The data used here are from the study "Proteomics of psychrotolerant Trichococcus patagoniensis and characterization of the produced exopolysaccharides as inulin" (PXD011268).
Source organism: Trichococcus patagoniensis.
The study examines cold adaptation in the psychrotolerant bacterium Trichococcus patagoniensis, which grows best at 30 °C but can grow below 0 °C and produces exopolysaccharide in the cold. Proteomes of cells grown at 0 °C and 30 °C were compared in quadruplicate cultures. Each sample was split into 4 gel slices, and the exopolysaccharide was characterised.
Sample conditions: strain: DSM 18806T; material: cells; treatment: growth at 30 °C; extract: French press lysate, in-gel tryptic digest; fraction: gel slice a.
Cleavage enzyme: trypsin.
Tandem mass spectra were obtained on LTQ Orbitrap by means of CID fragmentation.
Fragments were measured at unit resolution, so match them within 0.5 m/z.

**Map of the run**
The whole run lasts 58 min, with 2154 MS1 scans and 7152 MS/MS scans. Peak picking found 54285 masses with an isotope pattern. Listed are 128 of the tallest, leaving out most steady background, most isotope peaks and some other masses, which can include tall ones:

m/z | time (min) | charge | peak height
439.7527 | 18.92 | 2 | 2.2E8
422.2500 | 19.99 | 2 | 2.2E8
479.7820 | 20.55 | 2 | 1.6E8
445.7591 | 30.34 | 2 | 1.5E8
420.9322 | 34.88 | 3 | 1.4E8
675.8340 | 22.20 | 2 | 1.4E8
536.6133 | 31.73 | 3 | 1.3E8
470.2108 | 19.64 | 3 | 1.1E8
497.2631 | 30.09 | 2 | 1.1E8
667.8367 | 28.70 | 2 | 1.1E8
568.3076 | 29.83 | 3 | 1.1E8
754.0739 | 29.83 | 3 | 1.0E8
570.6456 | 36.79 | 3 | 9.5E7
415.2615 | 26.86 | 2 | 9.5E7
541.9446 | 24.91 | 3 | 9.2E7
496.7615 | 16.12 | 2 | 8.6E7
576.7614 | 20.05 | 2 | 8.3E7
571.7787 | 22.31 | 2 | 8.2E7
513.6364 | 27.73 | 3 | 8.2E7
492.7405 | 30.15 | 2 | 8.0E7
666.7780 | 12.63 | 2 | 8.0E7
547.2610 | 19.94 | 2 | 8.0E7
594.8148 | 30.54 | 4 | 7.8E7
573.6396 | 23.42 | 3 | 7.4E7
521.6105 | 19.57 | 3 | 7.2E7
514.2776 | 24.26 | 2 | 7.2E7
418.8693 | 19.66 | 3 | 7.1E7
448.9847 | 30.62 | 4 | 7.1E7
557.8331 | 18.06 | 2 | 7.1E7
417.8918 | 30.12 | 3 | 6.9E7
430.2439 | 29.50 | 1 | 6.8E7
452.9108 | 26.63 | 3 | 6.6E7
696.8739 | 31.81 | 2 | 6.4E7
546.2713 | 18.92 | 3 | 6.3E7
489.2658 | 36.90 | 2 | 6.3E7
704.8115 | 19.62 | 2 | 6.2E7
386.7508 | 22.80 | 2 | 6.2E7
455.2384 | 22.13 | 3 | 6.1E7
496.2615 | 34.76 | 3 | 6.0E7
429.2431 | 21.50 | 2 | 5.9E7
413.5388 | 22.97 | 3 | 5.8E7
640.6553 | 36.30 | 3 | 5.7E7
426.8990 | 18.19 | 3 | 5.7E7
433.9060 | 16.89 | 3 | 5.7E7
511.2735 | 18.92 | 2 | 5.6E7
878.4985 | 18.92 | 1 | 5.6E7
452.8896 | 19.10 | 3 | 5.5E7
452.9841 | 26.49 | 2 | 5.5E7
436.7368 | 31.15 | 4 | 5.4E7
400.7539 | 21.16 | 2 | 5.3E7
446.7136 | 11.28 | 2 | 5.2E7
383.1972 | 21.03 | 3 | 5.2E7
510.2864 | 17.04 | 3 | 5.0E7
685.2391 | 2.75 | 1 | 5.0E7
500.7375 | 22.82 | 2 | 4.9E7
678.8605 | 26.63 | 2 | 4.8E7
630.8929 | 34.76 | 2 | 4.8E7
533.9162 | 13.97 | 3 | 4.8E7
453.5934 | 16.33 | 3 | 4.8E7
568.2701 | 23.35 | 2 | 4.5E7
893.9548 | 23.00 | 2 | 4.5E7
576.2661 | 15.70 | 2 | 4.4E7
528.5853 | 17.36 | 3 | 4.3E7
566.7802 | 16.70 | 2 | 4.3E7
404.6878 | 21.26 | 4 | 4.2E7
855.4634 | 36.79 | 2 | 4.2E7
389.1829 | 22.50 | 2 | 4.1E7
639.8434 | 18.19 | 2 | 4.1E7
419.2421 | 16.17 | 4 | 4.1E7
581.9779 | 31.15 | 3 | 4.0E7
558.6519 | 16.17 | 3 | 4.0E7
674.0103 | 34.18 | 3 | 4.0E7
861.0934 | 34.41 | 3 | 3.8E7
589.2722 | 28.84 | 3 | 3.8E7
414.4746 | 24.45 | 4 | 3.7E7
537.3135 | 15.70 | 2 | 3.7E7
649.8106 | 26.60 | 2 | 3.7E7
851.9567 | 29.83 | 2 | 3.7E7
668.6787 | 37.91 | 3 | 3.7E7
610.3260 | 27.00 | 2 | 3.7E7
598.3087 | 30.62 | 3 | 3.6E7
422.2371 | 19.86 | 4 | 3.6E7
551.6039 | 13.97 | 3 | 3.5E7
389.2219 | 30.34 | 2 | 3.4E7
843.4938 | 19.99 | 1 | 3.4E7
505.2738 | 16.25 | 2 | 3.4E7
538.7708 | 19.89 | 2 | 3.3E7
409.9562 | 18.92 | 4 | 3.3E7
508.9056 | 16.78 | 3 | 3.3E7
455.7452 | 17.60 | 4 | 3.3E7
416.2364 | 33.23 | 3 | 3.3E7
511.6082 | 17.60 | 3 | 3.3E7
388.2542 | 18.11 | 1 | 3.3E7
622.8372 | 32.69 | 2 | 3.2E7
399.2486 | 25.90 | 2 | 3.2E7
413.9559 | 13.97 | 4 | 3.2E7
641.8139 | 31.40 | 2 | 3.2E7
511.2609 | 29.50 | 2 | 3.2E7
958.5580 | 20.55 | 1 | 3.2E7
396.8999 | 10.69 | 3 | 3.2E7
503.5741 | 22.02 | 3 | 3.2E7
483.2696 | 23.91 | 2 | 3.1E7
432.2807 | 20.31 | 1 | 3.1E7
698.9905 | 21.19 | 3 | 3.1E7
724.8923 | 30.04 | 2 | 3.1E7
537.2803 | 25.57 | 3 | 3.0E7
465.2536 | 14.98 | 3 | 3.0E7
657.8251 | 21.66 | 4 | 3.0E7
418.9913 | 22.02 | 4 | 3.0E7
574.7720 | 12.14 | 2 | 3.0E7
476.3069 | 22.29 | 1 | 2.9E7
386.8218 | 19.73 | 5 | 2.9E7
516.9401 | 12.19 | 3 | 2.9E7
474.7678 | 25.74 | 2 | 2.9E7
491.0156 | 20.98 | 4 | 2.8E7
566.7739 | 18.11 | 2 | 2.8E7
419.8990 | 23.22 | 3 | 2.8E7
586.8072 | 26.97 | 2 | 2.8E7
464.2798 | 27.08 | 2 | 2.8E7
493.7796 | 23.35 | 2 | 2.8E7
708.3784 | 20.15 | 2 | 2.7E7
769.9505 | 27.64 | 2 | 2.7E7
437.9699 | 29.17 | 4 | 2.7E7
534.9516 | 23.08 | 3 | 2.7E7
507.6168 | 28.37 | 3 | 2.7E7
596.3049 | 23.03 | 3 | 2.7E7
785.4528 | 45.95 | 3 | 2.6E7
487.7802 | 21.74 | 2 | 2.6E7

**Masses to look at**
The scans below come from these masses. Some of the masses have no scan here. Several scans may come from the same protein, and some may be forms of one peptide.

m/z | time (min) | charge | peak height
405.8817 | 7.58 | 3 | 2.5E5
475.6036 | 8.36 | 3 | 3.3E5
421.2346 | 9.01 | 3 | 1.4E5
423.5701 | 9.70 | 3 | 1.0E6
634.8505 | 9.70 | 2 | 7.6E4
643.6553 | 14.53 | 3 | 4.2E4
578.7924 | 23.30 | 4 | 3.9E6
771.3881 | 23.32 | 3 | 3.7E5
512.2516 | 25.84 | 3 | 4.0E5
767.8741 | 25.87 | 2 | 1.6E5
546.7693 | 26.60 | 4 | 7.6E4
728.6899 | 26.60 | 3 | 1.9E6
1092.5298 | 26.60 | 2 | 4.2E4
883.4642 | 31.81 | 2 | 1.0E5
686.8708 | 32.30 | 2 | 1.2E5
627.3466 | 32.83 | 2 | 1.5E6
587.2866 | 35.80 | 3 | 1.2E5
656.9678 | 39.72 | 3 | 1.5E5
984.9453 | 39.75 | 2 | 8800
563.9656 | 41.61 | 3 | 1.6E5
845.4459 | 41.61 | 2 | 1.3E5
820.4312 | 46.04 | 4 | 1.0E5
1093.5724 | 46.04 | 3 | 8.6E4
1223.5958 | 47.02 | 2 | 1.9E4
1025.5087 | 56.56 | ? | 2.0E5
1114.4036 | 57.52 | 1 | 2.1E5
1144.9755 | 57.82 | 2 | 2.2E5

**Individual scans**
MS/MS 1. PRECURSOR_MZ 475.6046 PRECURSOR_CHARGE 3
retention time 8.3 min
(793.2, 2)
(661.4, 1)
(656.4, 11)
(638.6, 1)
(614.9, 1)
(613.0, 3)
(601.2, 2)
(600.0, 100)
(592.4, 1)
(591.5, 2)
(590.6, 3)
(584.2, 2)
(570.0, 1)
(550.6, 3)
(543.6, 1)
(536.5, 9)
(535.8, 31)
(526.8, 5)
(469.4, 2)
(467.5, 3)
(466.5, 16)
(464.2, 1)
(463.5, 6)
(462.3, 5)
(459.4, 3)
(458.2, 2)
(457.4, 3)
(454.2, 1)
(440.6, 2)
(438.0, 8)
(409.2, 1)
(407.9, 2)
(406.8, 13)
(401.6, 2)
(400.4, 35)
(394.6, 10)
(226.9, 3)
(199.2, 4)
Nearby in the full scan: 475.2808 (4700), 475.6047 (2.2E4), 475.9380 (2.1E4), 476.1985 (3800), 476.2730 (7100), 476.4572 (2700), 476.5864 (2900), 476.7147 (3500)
Best hit: LIKEEPQQQRR
Conf.: almost certain
From: Endonuclease MutS2 (mutS2, A0A2T5IKL5)
Ion assignments: y9^2+ at 600.0, y9^3+ at 400.4, y8^2+ at 535.8, y6^2+ at 406.8, y10^2+ at 656.4, y9-17^3+ or y9-18^3+ at 394.6, y10^3+ at 438.0, b2 at 226.9, b5 at 613.0

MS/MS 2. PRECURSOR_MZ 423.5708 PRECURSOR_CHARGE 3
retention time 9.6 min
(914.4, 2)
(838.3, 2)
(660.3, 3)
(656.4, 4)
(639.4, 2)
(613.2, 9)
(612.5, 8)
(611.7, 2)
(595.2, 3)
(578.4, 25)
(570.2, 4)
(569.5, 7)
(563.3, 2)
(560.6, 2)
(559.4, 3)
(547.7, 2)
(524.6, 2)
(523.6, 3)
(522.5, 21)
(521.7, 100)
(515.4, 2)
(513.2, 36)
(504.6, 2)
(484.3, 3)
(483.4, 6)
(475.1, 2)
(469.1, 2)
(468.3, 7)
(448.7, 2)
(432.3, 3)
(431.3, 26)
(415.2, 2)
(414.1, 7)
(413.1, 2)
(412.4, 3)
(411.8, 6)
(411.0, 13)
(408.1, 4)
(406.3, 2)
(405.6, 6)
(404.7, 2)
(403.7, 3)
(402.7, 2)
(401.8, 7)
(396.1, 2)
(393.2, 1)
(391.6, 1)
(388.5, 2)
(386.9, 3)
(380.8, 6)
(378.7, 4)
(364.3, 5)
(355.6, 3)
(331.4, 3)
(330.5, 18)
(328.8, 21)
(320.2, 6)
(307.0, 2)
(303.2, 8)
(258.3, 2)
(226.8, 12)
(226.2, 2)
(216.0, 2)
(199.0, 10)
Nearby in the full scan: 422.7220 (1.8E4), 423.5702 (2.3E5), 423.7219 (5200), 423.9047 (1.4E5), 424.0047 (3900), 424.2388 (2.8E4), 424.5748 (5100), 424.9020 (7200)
Against scan 1, this peptide measures about 156.10 Da lighter. Shifted by that mass, divided by the ion's charge: scan 1's y6^2+ to 328.8 (y5^2+ here), y9^2+ to 521.7 (y8^2+ here), y10^2+ to 578.4 (y9^2+ here).
Best hit: LIKEEPQQQR
Conf.: almost certain
From: Endonuclease MutS2 (mutS2, A0A2T5IKL5)
Ion assignments: y8^2+ at 521.7, y8-18^2+ or y8-17^2+ at 513.2, y3 at 431.3, y9^2+ at 578.4, y5^2+ at 328.8, b7-18^2+ at 411.0, y2 at 303.2, y5 at 656.4, y4 at 559.4, y3 iso1 at 432.3, y5-17 at 639.4

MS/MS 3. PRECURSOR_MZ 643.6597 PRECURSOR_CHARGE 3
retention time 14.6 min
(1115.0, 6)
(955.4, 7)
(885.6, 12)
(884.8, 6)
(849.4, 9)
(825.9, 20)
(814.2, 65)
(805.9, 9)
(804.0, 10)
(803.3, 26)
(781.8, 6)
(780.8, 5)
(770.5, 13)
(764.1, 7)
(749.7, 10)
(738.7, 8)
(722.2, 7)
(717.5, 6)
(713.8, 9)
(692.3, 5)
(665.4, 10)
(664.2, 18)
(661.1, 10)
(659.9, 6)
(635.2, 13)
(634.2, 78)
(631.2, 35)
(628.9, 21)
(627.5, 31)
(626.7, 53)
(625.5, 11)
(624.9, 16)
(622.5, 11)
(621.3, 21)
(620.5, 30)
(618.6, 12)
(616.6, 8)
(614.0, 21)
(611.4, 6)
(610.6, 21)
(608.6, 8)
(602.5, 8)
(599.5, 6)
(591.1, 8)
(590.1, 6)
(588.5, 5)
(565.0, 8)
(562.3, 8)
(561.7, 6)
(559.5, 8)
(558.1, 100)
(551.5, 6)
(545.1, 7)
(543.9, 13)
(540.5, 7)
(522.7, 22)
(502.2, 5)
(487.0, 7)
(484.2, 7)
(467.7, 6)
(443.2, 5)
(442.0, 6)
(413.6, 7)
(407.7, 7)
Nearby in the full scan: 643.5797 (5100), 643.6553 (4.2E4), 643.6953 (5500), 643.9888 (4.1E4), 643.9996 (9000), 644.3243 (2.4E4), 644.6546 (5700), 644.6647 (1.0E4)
Best hit: AHAPAAAPSAQAAPN[+0.9840]GEIQR
Conf.: highly likely
From: DNA-directed DNA polymerase (C8U37_11627, A0A2T5IFR8)
Ion assignments: b13^2+ at 558.1, y7 or b18^2+ at 814.2, b12^2+ at 522.7, y17^2+ at 825.9, b15^2+ at 664.2, y8 at 885.6, y5 at 602.5, y7^2+ at 407.7, y6 at 717.5

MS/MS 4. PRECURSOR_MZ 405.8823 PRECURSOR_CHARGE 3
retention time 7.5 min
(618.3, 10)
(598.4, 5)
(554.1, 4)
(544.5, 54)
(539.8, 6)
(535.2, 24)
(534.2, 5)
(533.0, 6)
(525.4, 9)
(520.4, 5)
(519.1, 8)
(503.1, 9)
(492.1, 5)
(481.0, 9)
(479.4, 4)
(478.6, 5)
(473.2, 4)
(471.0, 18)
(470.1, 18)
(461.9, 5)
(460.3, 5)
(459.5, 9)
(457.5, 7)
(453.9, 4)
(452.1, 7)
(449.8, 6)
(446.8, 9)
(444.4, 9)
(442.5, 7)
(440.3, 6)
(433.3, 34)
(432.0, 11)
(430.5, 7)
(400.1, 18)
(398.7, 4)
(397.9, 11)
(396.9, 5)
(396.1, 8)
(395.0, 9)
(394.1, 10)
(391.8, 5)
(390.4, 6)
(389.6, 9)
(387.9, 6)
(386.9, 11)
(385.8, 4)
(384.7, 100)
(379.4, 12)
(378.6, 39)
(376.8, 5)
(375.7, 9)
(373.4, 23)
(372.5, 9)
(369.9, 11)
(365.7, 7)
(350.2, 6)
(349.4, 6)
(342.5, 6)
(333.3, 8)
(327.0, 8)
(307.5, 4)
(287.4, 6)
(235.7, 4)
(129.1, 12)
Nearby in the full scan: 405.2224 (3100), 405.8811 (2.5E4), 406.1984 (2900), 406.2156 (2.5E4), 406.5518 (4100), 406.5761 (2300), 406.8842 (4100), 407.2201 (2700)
Best hit: M[+15.9949]KENVKHWK
Conf.: highly likely
From: Glutamate synthase (NADH) large subunit (C8U37_10539, A0A2T5IMV9)
Ion assignments: b7-18^2+ at 433.3, y8^2+ or b8^2+ at 535.2, y3 at 470.1, precursor-18^3+ at 400.1, y1-18 at 129.1, b5 at 618.3, y2 at 333.3, y4 at 598.4

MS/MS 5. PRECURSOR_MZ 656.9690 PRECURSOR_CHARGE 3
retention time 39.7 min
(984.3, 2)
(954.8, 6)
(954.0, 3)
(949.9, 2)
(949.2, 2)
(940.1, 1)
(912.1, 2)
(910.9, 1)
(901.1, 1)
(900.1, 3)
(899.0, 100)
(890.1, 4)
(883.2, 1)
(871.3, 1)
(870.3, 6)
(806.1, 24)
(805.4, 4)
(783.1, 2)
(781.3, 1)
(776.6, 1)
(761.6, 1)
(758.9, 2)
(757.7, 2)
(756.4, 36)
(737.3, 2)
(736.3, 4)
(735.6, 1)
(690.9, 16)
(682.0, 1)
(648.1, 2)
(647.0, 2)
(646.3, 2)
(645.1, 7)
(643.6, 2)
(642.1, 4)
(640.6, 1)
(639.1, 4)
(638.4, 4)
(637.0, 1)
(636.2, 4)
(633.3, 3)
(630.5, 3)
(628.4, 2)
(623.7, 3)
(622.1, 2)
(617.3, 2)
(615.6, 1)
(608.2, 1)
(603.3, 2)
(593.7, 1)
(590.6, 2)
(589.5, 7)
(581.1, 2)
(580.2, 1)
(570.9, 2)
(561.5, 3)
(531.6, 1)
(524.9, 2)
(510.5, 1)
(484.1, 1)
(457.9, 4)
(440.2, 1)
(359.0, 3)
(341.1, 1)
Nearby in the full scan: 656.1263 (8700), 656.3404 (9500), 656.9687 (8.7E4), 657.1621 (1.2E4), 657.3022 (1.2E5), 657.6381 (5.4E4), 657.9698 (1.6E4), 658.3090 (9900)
Best hit: ATGEVMAMGHTFEESMLK
Conf.: almost certain
From: Carbamoyl-phosphate synthase large subunit (C8U37_11389, A0A2T5IIM5)
Ion assignments: y16^2+ at 899.0, y13^2+ at 756.4, y14^2+ at 806.1, y12^2+ at 690.9, y15^2+ at 870.3, y6 at 736.3, b7-18 at 642.1, y9^2+ at 561.5, b4 at 359.0, y6 iso1 at 737.3

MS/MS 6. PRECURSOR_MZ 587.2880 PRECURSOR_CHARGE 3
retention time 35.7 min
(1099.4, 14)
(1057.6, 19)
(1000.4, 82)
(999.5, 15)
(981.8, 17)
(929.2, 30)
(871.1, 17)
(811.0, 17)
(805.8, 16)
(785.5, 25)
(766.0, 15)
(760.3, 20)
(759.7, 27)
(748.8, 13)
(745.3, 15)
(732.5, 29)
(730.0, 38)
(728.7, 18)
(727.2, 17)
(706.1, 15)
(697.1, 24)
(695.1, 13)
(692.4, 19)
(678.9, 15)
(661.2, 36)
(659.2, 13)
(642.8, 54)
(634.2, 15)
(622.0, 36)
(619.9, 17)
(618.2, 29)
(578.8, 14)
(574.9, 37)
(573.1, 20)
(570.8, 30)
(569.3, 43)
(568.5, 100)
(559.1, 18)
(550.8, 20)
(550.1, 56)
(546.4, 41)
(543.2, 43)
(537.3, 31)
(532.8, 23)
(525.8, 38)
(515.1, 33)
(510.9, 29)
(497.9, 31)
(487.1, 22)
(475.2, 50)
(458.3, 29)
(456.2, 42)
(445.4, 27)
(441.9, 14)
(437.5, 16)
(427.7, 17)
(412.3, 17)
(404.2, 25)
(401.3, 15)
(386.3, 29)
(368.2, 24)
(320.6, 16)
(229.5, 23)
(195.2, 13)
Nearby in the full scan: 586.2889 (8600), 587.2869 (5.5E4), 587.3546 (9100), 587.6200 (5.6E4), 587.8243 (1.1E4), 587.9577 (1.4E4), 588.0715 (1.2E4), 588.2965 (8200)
Best hit: ATEDAELQAAVDAATQR
Conf.: highly likely
From: DNA-directed DNA polymerase (C8U37_11627, A0A2T5IFR8)
Ion assignments: b10 at 1000.4, b11^2+ at 550.1, y4 at 475.2, b9-18^2+ at 456.2, y5 at 546.4, y14^2+ at 730.0, y6 at 661.2, b9 at 929.2, y3 at 404.2, y7 at 760.3, b14^2+ at 678.9, b11 at 1099.4

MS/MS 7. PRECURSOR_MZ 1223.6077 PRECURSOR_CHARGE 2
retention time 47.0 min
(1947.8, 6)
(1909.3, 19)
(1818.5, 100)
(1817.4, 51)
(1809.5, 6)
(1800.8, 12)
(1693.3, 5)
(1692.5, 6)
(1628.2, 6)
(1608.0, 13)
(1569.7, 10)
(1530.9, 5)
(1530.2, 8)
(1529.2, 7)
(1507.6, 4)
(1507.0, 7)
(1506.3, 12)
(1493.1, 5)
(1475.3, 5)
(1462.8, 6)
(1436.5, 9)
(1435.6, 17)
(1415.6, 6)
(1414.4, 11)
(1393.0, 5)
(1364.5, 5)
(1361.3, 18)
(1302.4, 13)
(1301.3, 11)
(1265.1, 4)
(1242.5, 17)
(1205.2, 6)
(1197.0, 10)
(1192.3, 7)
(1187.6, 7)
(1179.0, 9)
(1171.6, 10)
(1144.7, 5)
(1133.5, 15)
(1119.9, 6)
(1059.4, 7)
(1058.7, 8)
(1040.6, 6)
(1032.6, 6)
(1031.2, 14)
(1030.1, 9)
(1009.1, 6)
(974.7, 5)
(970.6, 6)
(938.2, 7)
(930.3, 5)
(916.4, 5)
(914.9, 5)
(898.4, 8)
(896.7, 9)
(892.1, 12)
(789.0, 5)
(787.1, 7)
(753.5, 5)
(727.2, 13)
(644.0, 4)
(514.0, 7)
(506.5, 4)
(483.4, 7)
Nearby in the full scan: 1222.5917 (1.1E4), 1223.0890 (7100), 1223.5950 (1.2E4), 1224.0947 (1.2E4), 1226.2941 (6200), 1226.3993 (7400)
Best hit: unidentified

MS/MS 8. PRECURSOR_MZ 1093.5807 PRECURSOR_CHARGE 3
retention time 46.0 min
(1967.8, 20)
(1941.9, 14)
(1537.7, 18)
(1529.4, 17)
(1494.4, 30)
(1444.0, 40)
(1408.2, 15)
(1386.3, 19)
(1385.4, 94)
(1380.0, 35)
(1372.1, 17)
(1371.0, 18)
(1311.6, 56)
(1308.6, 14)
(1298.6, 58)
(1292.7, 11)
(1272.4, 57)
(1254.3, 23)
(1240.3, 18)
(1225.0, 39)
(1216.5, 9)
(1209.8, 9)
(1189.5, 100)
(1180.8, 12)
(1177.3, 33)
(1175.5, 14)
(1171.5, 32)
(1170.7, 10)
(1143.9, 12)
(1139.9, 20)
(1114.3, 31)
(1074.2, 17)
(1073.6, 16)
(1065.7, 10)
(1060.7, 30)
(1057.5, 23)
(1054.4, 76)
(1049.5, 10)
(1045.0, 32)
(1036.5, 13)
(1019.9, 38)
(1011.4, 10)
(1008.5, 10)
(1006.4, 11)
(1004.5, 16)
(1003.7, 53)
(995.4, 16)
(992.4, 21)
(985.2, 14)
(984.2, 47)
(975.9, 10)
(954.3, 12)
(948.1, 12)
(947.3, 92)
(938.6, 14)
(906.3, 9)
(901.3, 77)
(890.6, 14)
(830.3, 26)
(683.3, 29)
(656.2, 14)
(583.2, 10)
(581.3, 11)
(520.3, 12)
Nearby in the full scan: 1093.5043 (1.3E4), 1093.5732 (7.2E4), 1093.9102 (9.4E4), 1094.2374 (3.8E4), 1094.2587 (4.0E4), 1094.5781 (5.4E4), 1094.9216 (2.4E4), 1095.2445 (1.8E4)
Best hit: IIVRVPNEATFAPEENIITGNVAFYGATSGK
Conf.: almost certain
From: Glutamate synthase (NADH) large subunit (C8U37_10539, A0A2T5IMV9)
Ion assignments: b22^2+ at 1189.5, y14 at 1385.4, b17^2+ at 947.3, y9 at 901.3, b19^2+ at 1054.4, b24^2+ at 1298.6, y13 at 1272.4, b12 at 1311.6, b18^2+ at 1003.7, y19^2+ at 984.2, b27^2+ at 1444.0, b23^2+ at 1225.0, y20^2+ at 1019.9, b25^2+ at 1380.0, y12 at 1171.5, y11 at 1114.3, b28^2+ at 1494.4, y7 at 683.3, y8 at 830.3, b9 at 992.4, b21^2+ at 1139.9, y19 at 1967.8, y14 iso1 at 1386.3, b14 at 1537.7, b25-18^2+ at 1371.0, b29-18^2+ at 1529.4, b18-17^2+ or b18-18^2+ at 995.4, b12^2+ at 656.2, y22^2+ at 1143.9, b5 at 581.3, y19-17^2+ or y19-18^2+ at 975.9, y23-18^2+ at 1170.7

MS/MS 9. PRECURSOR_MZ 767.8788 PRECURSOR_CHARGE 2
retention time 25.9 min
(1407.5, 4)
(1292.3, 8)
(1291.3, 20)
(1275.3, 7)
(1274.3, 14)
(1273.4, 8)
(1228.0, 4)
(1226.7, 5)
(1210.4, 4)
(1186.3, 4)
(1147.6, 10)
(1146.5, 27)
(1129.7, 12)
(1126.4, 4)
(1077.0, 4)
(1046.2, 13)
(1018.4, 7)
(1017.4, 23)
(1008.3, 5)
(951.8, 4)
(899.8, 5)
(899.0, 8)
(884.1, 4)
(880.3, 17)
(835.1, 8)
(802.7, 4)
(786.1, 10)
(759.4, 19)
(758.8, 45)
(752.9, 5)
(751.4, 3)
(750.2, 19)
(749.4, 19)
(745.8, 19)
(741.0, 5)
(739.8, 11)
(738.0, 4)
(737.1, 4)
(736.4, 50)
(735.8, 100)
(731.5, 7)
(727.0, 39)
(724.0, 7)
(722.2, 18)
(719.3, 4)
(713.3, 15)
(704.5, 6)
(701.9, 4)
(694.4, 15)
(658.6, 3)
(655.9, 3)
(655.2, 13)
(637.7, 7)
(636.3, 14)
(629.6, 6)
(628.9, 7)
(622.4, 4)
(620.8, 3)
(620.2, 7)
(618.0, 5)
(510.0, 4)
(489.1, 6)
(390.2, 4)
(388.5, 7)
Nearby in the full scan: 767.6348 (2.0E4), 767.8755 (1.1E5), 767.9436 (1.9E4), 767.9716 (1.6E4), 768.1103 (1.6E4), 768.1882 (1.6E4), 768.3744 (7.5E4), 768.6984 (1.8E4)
Best hit: M[+15.9949]LQEHMIFTGSPK
Conf.: almost certain
From: Glutamate synthase (NADH) large subunit (C8U37_10539, A0A2T5IMV9)
Ion assignments: precursor-18^2+ at 758.8, y10 at 1146.5, y9 at 1017.4, b11 at 1291.3, y7 at 749.4, y8 at 880.3, y12^2+ at 694.4, y11 or b11-17 at 1274.3, y6 at 636.3, b5 at 655.2, b8 at 1046.2, b6 at 786.1, b11-18 at 1273.4, b11 iso1 at 1292.3, y5 at 489.1

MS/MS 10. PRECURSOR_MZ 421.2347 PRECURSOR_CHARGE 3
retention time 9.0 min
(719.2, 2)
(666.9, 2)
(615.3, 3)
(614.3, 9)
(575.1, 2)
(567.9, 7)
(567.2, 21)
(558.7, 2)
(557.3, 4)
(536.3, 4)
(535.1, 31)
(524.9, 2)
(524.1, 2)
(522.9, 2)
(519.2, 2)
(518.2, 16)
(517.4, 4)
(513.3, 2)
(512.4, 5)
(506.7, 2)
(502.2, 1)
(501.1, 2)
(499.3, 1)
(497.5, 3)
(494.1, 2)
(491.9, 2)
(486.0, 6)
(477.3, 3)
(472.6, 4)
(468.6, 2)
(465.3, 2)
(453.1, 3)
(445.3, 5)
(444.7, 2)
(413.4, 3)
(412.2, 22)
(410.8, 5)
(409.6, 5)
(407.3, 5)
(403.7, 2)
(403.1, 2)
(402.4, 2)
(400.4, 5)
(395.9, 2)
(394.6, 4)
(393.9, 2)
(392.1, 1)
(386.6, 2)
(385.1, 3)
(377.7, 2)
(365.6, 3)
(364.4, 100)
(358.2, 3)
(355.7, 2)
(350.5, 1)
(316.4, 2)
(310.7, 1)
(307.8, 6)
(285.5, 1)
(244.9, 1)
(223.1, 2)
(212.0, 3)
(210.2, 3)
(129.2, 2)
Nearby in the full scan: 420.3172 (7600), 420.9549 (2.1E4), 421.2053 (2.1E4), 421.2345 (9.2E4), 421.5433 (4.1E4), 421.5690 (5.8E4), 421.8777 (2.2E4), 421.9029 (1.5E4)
Best hit: KYQDIGAKNPK
Conf.: almost certain
From: ATP-dependent zinc metalloprotease FtsH (ftsH, A0A2T5IJV2)
Ion assignments: y7^2+ at 364.4, b4 at 535.1, y10^2+ at 567.2, b4-17 at 518.2, y6 at 614.3, y6^2+ at 307.8, b4 iso1 at 536.3, y5 at 557.3, y6 iso1 at 615.3, y3 at 358.2, b4-17 iso1 at 519.2

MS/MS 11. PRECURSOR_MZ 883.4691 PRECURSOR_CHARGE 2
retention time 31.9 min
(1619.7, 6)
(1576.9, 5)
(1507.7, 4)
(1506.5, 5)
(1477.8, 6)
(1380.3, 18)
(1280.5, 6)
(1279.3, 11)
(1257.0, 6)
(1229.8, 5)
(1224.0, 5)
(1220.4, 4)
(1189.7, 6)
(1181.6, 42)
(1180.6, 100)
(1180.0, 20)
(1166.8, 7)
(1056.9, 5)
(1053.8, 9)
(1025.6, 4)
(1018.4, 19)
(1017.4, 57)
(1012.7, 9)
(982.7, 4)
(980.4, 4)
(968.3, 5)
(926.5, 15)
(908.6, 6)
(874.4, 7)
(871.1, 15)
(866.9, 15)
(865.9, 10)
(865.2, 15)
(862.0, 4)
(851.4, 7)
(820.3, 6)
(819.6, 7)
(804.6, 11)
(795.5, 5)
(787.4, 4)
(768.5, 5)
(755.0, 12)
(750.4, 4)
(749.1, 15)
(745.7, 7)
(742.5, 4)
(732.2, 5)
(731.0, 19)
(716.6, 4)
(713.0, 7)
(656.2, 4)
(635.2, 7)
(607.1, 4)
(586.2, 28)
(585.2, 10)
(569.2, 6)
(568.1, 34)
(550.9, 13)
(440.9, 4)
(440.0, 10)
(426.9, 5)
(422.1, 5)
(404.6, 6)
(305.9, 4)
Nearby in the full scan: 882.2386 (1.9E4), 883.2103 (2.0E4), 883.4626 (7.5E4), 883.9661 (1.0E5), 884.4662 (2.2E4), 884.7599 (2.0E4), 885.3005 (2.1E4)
Best hit: GTVQTVYPLTETSELK
Conf.: almost certain
From: Carboxyl-terminal processing protease (C8U37_10811, A0A2T5IKU0)
Ion assignments: y10 at 1180.6, y9 at 1017.4, y10 iso1 at 1181.6, b6-18 at 568.1, b6 at 586.2, b7-18 at 731.0, y9 iso1 at 1018.4, y12 at 1380.3, b7 at 749.1, y13^2+ at 755.0, y11 at 1279.3, y14^2+ at 804.6, precursor-18^2+ at 874.4, y11 iso1 at 1280.5, b15 at 1619.7, b14 at 1506.5, b14 iso1 at 1507.7

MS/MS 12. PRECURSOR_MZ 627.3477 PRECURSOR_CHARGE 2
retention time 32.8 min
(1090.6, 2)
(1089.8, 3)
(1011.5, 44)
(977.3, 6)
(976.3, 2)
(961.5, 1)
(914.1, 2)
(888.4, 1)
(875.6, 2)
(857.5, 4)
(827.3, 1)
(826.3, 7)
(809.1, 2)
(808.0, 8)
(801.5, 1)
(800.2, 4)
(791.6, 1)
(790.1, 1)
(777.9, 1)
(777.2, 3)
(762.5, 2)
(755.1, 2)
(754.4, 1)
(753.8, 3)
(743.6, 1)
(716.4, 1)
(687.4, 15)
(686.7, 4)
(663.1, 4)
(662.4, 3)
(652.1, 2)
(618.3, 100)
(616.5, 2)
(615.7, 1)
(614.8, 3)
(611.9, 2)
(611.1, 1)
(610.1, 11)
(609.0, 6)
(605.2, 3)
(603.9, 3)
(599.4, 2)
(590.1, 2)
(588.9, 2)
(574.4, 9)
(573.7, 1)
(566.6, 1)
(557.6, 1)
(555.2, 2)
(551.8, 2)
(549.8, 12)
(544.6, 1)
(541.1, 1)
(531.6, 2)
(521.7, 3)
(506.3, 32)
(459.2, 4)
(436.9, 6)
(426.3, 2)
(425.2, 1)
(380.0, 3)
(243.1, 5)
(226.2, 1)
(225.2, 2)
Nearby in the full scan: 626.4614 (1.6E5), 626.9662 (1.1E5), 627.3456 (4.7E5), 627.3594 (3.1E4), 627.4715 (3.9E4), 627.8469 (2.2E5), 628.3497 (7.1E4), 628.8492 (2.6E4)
Best hit: QNPGGLLDQALK
Conf.: almost certain
From: Carboxyl-terminal processing protease (C8U37_10811, A0A2T5IKU0)
Ion assignments: precursor-18^2+ at 618.3, y10 at 1011.5, y10^2+ at 506.3, y6 at 687.4, y5 at 574.4, y8 at 857.5, y4 at 459.2, b7-18 at 662.4, b8-18 at 777.2, b4-17 at 380.0, b2-18 at 225.2

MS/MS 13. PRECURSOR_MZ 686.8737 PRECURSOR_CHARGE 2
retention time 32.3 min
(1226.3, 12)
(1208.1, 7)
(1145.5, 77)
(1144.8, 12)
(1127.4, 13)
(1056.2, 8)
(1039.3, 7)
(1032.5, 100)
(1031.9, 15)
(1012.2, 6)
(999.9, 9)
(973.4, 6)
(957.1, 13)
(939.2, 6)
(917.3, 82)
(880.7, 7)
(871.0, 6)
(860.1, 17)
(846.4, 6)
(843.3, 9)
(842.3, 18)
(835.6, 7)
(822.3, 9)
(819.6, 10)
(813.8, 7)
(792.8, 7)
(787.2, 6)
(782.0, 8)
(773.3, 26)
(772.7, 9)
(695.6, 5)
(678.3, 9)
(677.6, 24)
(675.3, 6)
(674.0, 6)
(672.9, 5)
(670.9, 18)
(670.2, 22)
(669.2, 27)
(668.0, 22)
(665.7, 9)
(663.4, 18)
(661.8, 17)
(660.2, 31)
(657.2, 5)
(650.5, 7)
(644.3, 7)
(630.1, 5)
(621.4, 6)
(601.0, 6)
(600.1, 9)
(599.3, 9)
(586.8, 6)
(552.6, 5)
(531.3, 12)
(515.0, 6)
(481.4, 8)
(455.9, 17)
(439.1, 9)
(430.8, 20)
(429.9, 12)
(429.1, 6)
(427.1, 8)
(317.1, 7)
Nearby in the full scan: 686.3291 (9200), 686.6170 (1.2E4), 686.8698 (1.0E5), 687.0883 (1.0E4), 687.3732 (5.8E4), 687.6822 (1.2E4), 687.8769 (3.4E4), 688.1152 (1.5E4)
Best hit: INLDGSIEDVAVK
Conf.: almost certain
From: Cd2+/Zn2+-exporting ATPase (C8U37_105125, A0A2T5IN32)
Ion assignments: y10 at 1032.5, y9 at 917.3, y11 at 1145.5, y6 at 660.2, y7 at 773.3, precursor-18^2+ at 677.6, y8^2+ at 430.8, b8 at 842.3, y8 at 860.1, b4 at 455.9, b9 at 957.1, b11 at 1127.4, y5 at 531.3, b12 at 1226.3, b8 iso1 at 843.3, b4-17 at 439.1, b6 at 600.1, b10 at 1056.2, y3 at 317.1, b10-17 at 1039.3, b9-18 at 939.2, y12^2+ at 630.1

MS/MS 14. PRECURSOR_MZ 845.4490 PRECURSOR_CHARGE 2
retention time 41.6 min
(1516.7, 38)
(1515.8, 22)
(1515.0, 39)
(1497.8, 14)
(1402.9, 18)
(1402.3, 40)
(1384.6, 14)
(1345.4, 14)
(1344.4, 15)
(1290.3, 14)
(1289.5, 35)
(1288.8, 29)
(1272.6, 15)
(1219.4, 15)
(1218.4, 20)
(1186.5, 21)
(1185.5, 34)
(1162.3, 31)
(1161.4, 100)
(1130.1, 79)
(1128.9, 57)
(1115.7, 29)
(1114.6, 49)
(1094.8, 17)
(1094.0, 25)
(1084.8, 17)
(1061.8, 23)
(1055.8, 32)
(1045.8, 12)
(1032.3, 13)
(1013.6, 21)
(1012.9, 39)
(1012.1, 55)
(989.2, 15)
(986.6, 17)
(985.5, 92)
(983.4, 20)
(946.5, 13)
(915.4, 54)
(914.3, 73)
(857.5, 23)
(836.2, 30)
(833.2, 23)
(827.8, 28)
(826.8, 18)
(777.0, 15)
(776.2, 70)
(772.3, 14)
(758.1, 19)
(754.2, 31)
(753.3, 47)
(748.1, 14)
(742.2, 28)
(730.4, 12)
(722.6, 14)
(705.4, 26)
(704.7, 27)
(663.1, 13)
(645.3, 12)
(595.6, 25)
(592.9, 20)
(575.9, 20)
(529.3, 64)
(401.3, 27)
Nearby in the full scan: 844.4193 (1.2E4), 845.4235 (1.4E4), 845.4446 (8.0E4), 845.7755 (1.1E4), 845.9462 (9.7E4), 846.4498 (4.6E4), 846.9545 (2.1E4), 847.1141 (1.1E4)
Best hit: LLDYAEAGDNVGALLR
Conf.: almost certain
From: Elongation factor Tu (tuf, A0A2T5IP87)
Ion assignments: b11 at 1161.4, y10 at 985.5, y9 at 914.3, b7 at 776.2, y5 at 529.3, y9 iso1 at 915.4, y11 at 1114.6, b13 at 1289.5, y12 at 1185.5, b11 iso1 at 1162.3, precursor-18^2+ at 836.2, y11 iso1 at 1115.7, y7 at 742.2, y3 at 401.3, b8 at 833.2, y8 at 857.5, y12 iso1 at 1186.5, b12 at 1218.4, y10 iso1 at 986.6, b12 iso1 at 1219.4, b13-17 at 1272.6, b7 iso1 at 777.0, b15-18 at 1497.8, a7 at 748.1, b14-18 at 1384.6

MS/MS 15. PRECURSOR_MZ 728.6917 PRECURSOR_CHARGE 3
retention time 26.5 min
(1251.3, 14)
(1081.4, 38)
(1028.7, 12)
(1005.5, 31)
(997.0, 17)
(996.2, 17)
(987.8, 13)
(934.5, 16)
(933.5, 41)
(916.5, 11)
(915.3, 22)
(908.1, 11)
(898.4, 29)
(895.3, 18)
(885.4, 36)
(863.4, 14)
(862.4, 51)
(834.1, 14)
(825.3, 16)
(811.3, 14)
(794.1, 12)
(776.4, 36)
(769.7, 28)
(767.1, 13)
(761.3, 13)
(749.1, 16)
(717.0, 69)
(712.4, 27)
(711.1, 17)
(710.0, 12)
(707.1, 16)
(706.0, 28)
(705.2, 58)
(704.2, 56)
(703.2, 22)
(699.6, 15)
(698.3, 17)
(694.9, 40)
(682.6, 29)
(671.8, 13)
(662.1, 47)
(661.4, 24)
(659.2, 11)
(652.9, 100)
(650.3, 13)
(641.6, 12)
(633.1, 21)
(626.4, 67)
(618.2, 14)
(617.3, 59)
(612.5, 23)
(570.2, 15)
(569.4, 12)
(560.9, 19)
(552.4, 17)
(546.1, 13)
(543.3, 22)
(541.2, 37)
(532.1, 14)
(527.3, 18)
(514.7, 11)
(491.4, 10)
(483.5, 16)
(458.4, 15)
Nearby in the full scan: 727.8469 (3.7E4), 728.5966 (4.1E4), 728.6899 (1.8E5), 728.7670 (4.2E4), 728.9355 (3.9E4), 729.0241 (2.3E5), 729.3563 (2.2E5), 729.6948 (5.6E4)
Best hit: VC[+57.0215]HLNTC[+57.0215]PVGIATQDETLR
Conf.: almost certain
From: Glutamate synthase (NADH) large subunit (C8U37_10539, A0A2T5IMV9)
Ion assignments: b12-18^2+ at 652.9, b11^2+ at 626.4, b11-18^2+ at 617.3, y7 at 862.4, b12^2+ at 662.1, y8 at 933.5, b9 at 1081.4, b9^2+ at 541.2, b7 at 885.4, b14^2+ at 776.4, b18^2+ at 1005.5, b16^2+ at 898.4, b13^2+ at 712.4, y5 at 633.1, b10-18^2+ at 560.9, y10^2+ at 552.4, y8 iso1 at 934.5, y7 iso1 at 863.4, b15^2+ at 834.1, y6 at 761.3, y12^2+ at 650.3

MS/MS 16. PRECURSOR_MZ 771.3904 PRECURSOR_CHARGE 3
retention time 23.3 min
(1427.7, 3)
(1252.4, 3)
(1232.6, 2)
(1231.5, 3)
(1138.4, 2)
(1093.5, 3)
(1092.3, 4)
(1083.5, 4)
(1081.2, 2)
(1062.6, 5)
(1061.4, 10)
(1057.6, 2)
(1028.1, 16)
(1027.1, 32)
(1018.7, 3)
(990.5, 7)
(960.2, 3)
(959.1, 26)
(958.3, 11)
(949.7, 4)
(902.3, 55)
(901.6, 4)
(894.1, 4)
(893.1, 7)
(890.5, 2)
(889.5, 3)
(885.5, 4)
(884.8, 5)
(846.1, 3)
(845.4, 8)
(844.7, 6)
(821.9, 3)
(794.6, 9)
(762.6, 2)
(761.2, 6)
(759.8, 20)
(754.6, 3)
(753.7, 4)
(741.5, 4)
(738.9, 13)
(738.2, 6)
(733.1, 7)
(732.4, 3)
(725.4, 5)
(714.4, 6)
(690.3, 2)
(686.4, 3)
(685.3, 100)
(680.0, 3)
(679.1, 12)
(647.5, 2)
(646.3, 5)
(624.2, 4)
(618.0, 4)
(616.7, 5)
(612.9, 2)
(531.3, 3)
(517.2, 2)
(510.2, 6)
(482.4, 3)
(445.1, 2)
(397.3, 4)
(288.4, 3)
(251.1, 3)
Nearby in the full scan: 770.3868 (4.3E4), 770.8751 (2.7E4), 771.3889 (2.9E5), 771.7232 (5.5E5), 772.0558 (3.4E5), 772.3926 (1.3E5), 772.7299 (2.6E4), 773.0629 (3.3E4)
Compared with scan 15, the neutral mass is about 128.10 Da heavier. Recurring here: that scan's b7. Shifted by that mass, divided by the ion's charge: scan 15's y7 to 990.5 (y8 here), y8 to 1061.4 (y9 here), y12^2+ to 714.4 (y13^2+ here).
Best hit: VC[+57.0215]HLNTC[+57.0215]PVGIATQDETLRK
Conf.: almost certain
From: Glutamate synthase (NADH) large subunit (C8U37_10539, A0A2T5IMV9)
Ion assignments: y18^3+ at 685.3, y16^2+ at 902.3, y18^2+ at 1027.1, y18-18^3+ at 679.1, y17^2+ at 958.3, y9 at 1061.4, y14^2+ at 794.6, y8 at 990.5, b4 at 510.2, y13^2+ at 714.4, y5 at 646.3, b6 at 725.4, b5 at 624.2, b19^2+ at 1083.5, b7 at 885.5, y11 at 1231.5, y13 at 1427.7, b10 at 1138.4, y5 iso1 at 647.5, y4 at 517.2, y11 iso1 at 1232.6

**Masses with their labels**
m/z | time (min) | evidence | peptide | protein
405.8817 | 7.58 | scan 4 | M[+15.9949]KENVKHWK | Glutamate synthase (NADH) large subunit (A0A2T5IMV9)
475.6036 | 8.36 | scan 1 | LIKEEPQQQRR | mutS2
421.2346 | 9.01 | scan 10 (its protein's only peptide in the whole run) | KYQDIGAKNPK | ftsH (rests on one peptide)
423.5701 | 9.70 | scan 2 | LIKEEPQQQR | mutS2
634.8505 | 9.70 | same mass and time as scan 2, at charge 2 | LIKEEPQQQR | mutS2
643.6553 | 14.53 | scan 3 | AHAPAAAPSAQAAPN[+0.9840]GEIQR | DNA-directed DNA polymerase (A0A2T5IFR8)
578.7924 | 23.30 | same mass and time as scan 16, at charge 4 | VC[+57.0215]HLNTC[+57.0215]PVGIATQDETLRK | Glutamate synthase (NADH) large subunit (A0A2T5IMV9)
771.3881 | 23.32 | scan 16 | VC[+57.0215]HLNTC[+57.0215]PVGIATQDETLRK | Glutamate synthase (NADH) large subunit (A0A2T5IMV9)
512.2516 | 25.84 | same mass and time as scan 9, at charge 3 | M[+15.9949]LQEHMIFTGSPK | Glutamate synthase (NADH) large subunit (A0A2T5IMV9)
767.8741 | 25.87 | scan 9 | M[+15.9949]LQEHMIFTGSPK | Glutamate synthase (NADH) large subunit (A0A2T5IMV9)
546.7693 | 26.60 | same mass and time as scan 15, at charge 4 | VC[+57.0215]HLNTC[+57.0215]PVGIATQDETLR | Glutamate synthase (NADH) large subunit (A0A2T5IMV9)
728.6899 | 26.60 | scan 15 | VC[+57.0215]HLNTC[+57.0215]PVGIATQDETLR | Glutamate synthase (NADH) large subunit (A0A2T5IMV9)
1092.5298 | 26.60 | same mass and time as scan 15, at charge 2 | VC[+57.0215]HLNTC[+57.0215]PVGIATQDETLR | Glutamate synthase (NADH) large subunit (A0A2T5IMV9)
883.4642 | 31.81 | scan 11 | GTVQTVYPLTETSELK | Carboxyl-terminal processing protease (A0A2T5IKU0)
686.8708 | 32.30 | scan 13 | INLDGSIEDVAVK | Cd2+/Zn2+-exporting ATPase (A0A2T5IN32)
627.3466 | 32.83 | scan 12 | QNPGGLLDQALK | Carboxyl-terminal processing protease (A0A2T5IKU0)
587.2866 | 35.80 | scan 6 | ATEDAELQAAVDAATQR | DNA-directed DNA polymerase (A0A2T5IFR8)
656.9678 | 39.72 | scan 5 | ATGEVMAMGHTFEESMLK | Carbamoyl-phosphate synthase large subunit (A0A2T5IIM5)
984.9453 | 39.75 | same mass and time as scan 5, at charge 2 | ATGEVMAMGHTFEESMLK | Carbamoyl-phosphate synthase large subunit (A0A2T5IIM5)
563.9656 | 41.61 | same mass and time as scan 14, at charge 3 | LLDYAEAGDNVGALLR | tuf
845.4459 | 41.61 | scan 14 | LLDYAEAGDNVGALLR | tuf
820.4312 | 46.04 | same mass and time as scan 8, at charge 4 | IIVRVPNEATFAPEENIITGNVAFYGATSGK | Glutamate synthase (NADH) large subunit (A0A2T5IMV9)
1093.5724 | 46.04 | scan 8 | IIVRVPNEATFAPEENIITGNVAFYGATSGK | Glutamate synthase (NADH) large subunit (A0A2T5IMV9)
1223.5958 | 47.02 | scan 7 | no label | -
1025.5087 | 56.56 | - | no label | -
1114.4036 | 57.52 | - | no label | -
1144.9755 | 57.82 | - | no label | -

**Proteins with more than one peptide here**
- Scans 1 and 2: 2 peptides of Endonuclease MutS2 (mutS2, A0A2T5IKL5). These scans cover residues 686-696 of its 791 residues.
- Scans 3 and 6: 2 peptides of DNA-directed DNA polymerase (C8U37_11627, A0A2T5IFR8). These scans cover residues 362-381 and 498-514 of its 647 residues.
- Scans 4, 8, 9, 15 and 16: 5 peptides of Glutamate synthase (NADH) large subunit (C8U37_10539, A0A2T5IMV9). These scans cover residues 1135-1154, 1198-1206, 1336-1366 and 1455-1467 of its 1525 residues.
- Scans 11 and 12: 2 peptides of Carboxyl-terminal processing protease (C8U37_10811, A0A2T5IKU0). These scans cover residues 262-273 and 350-365 of its 493 residues.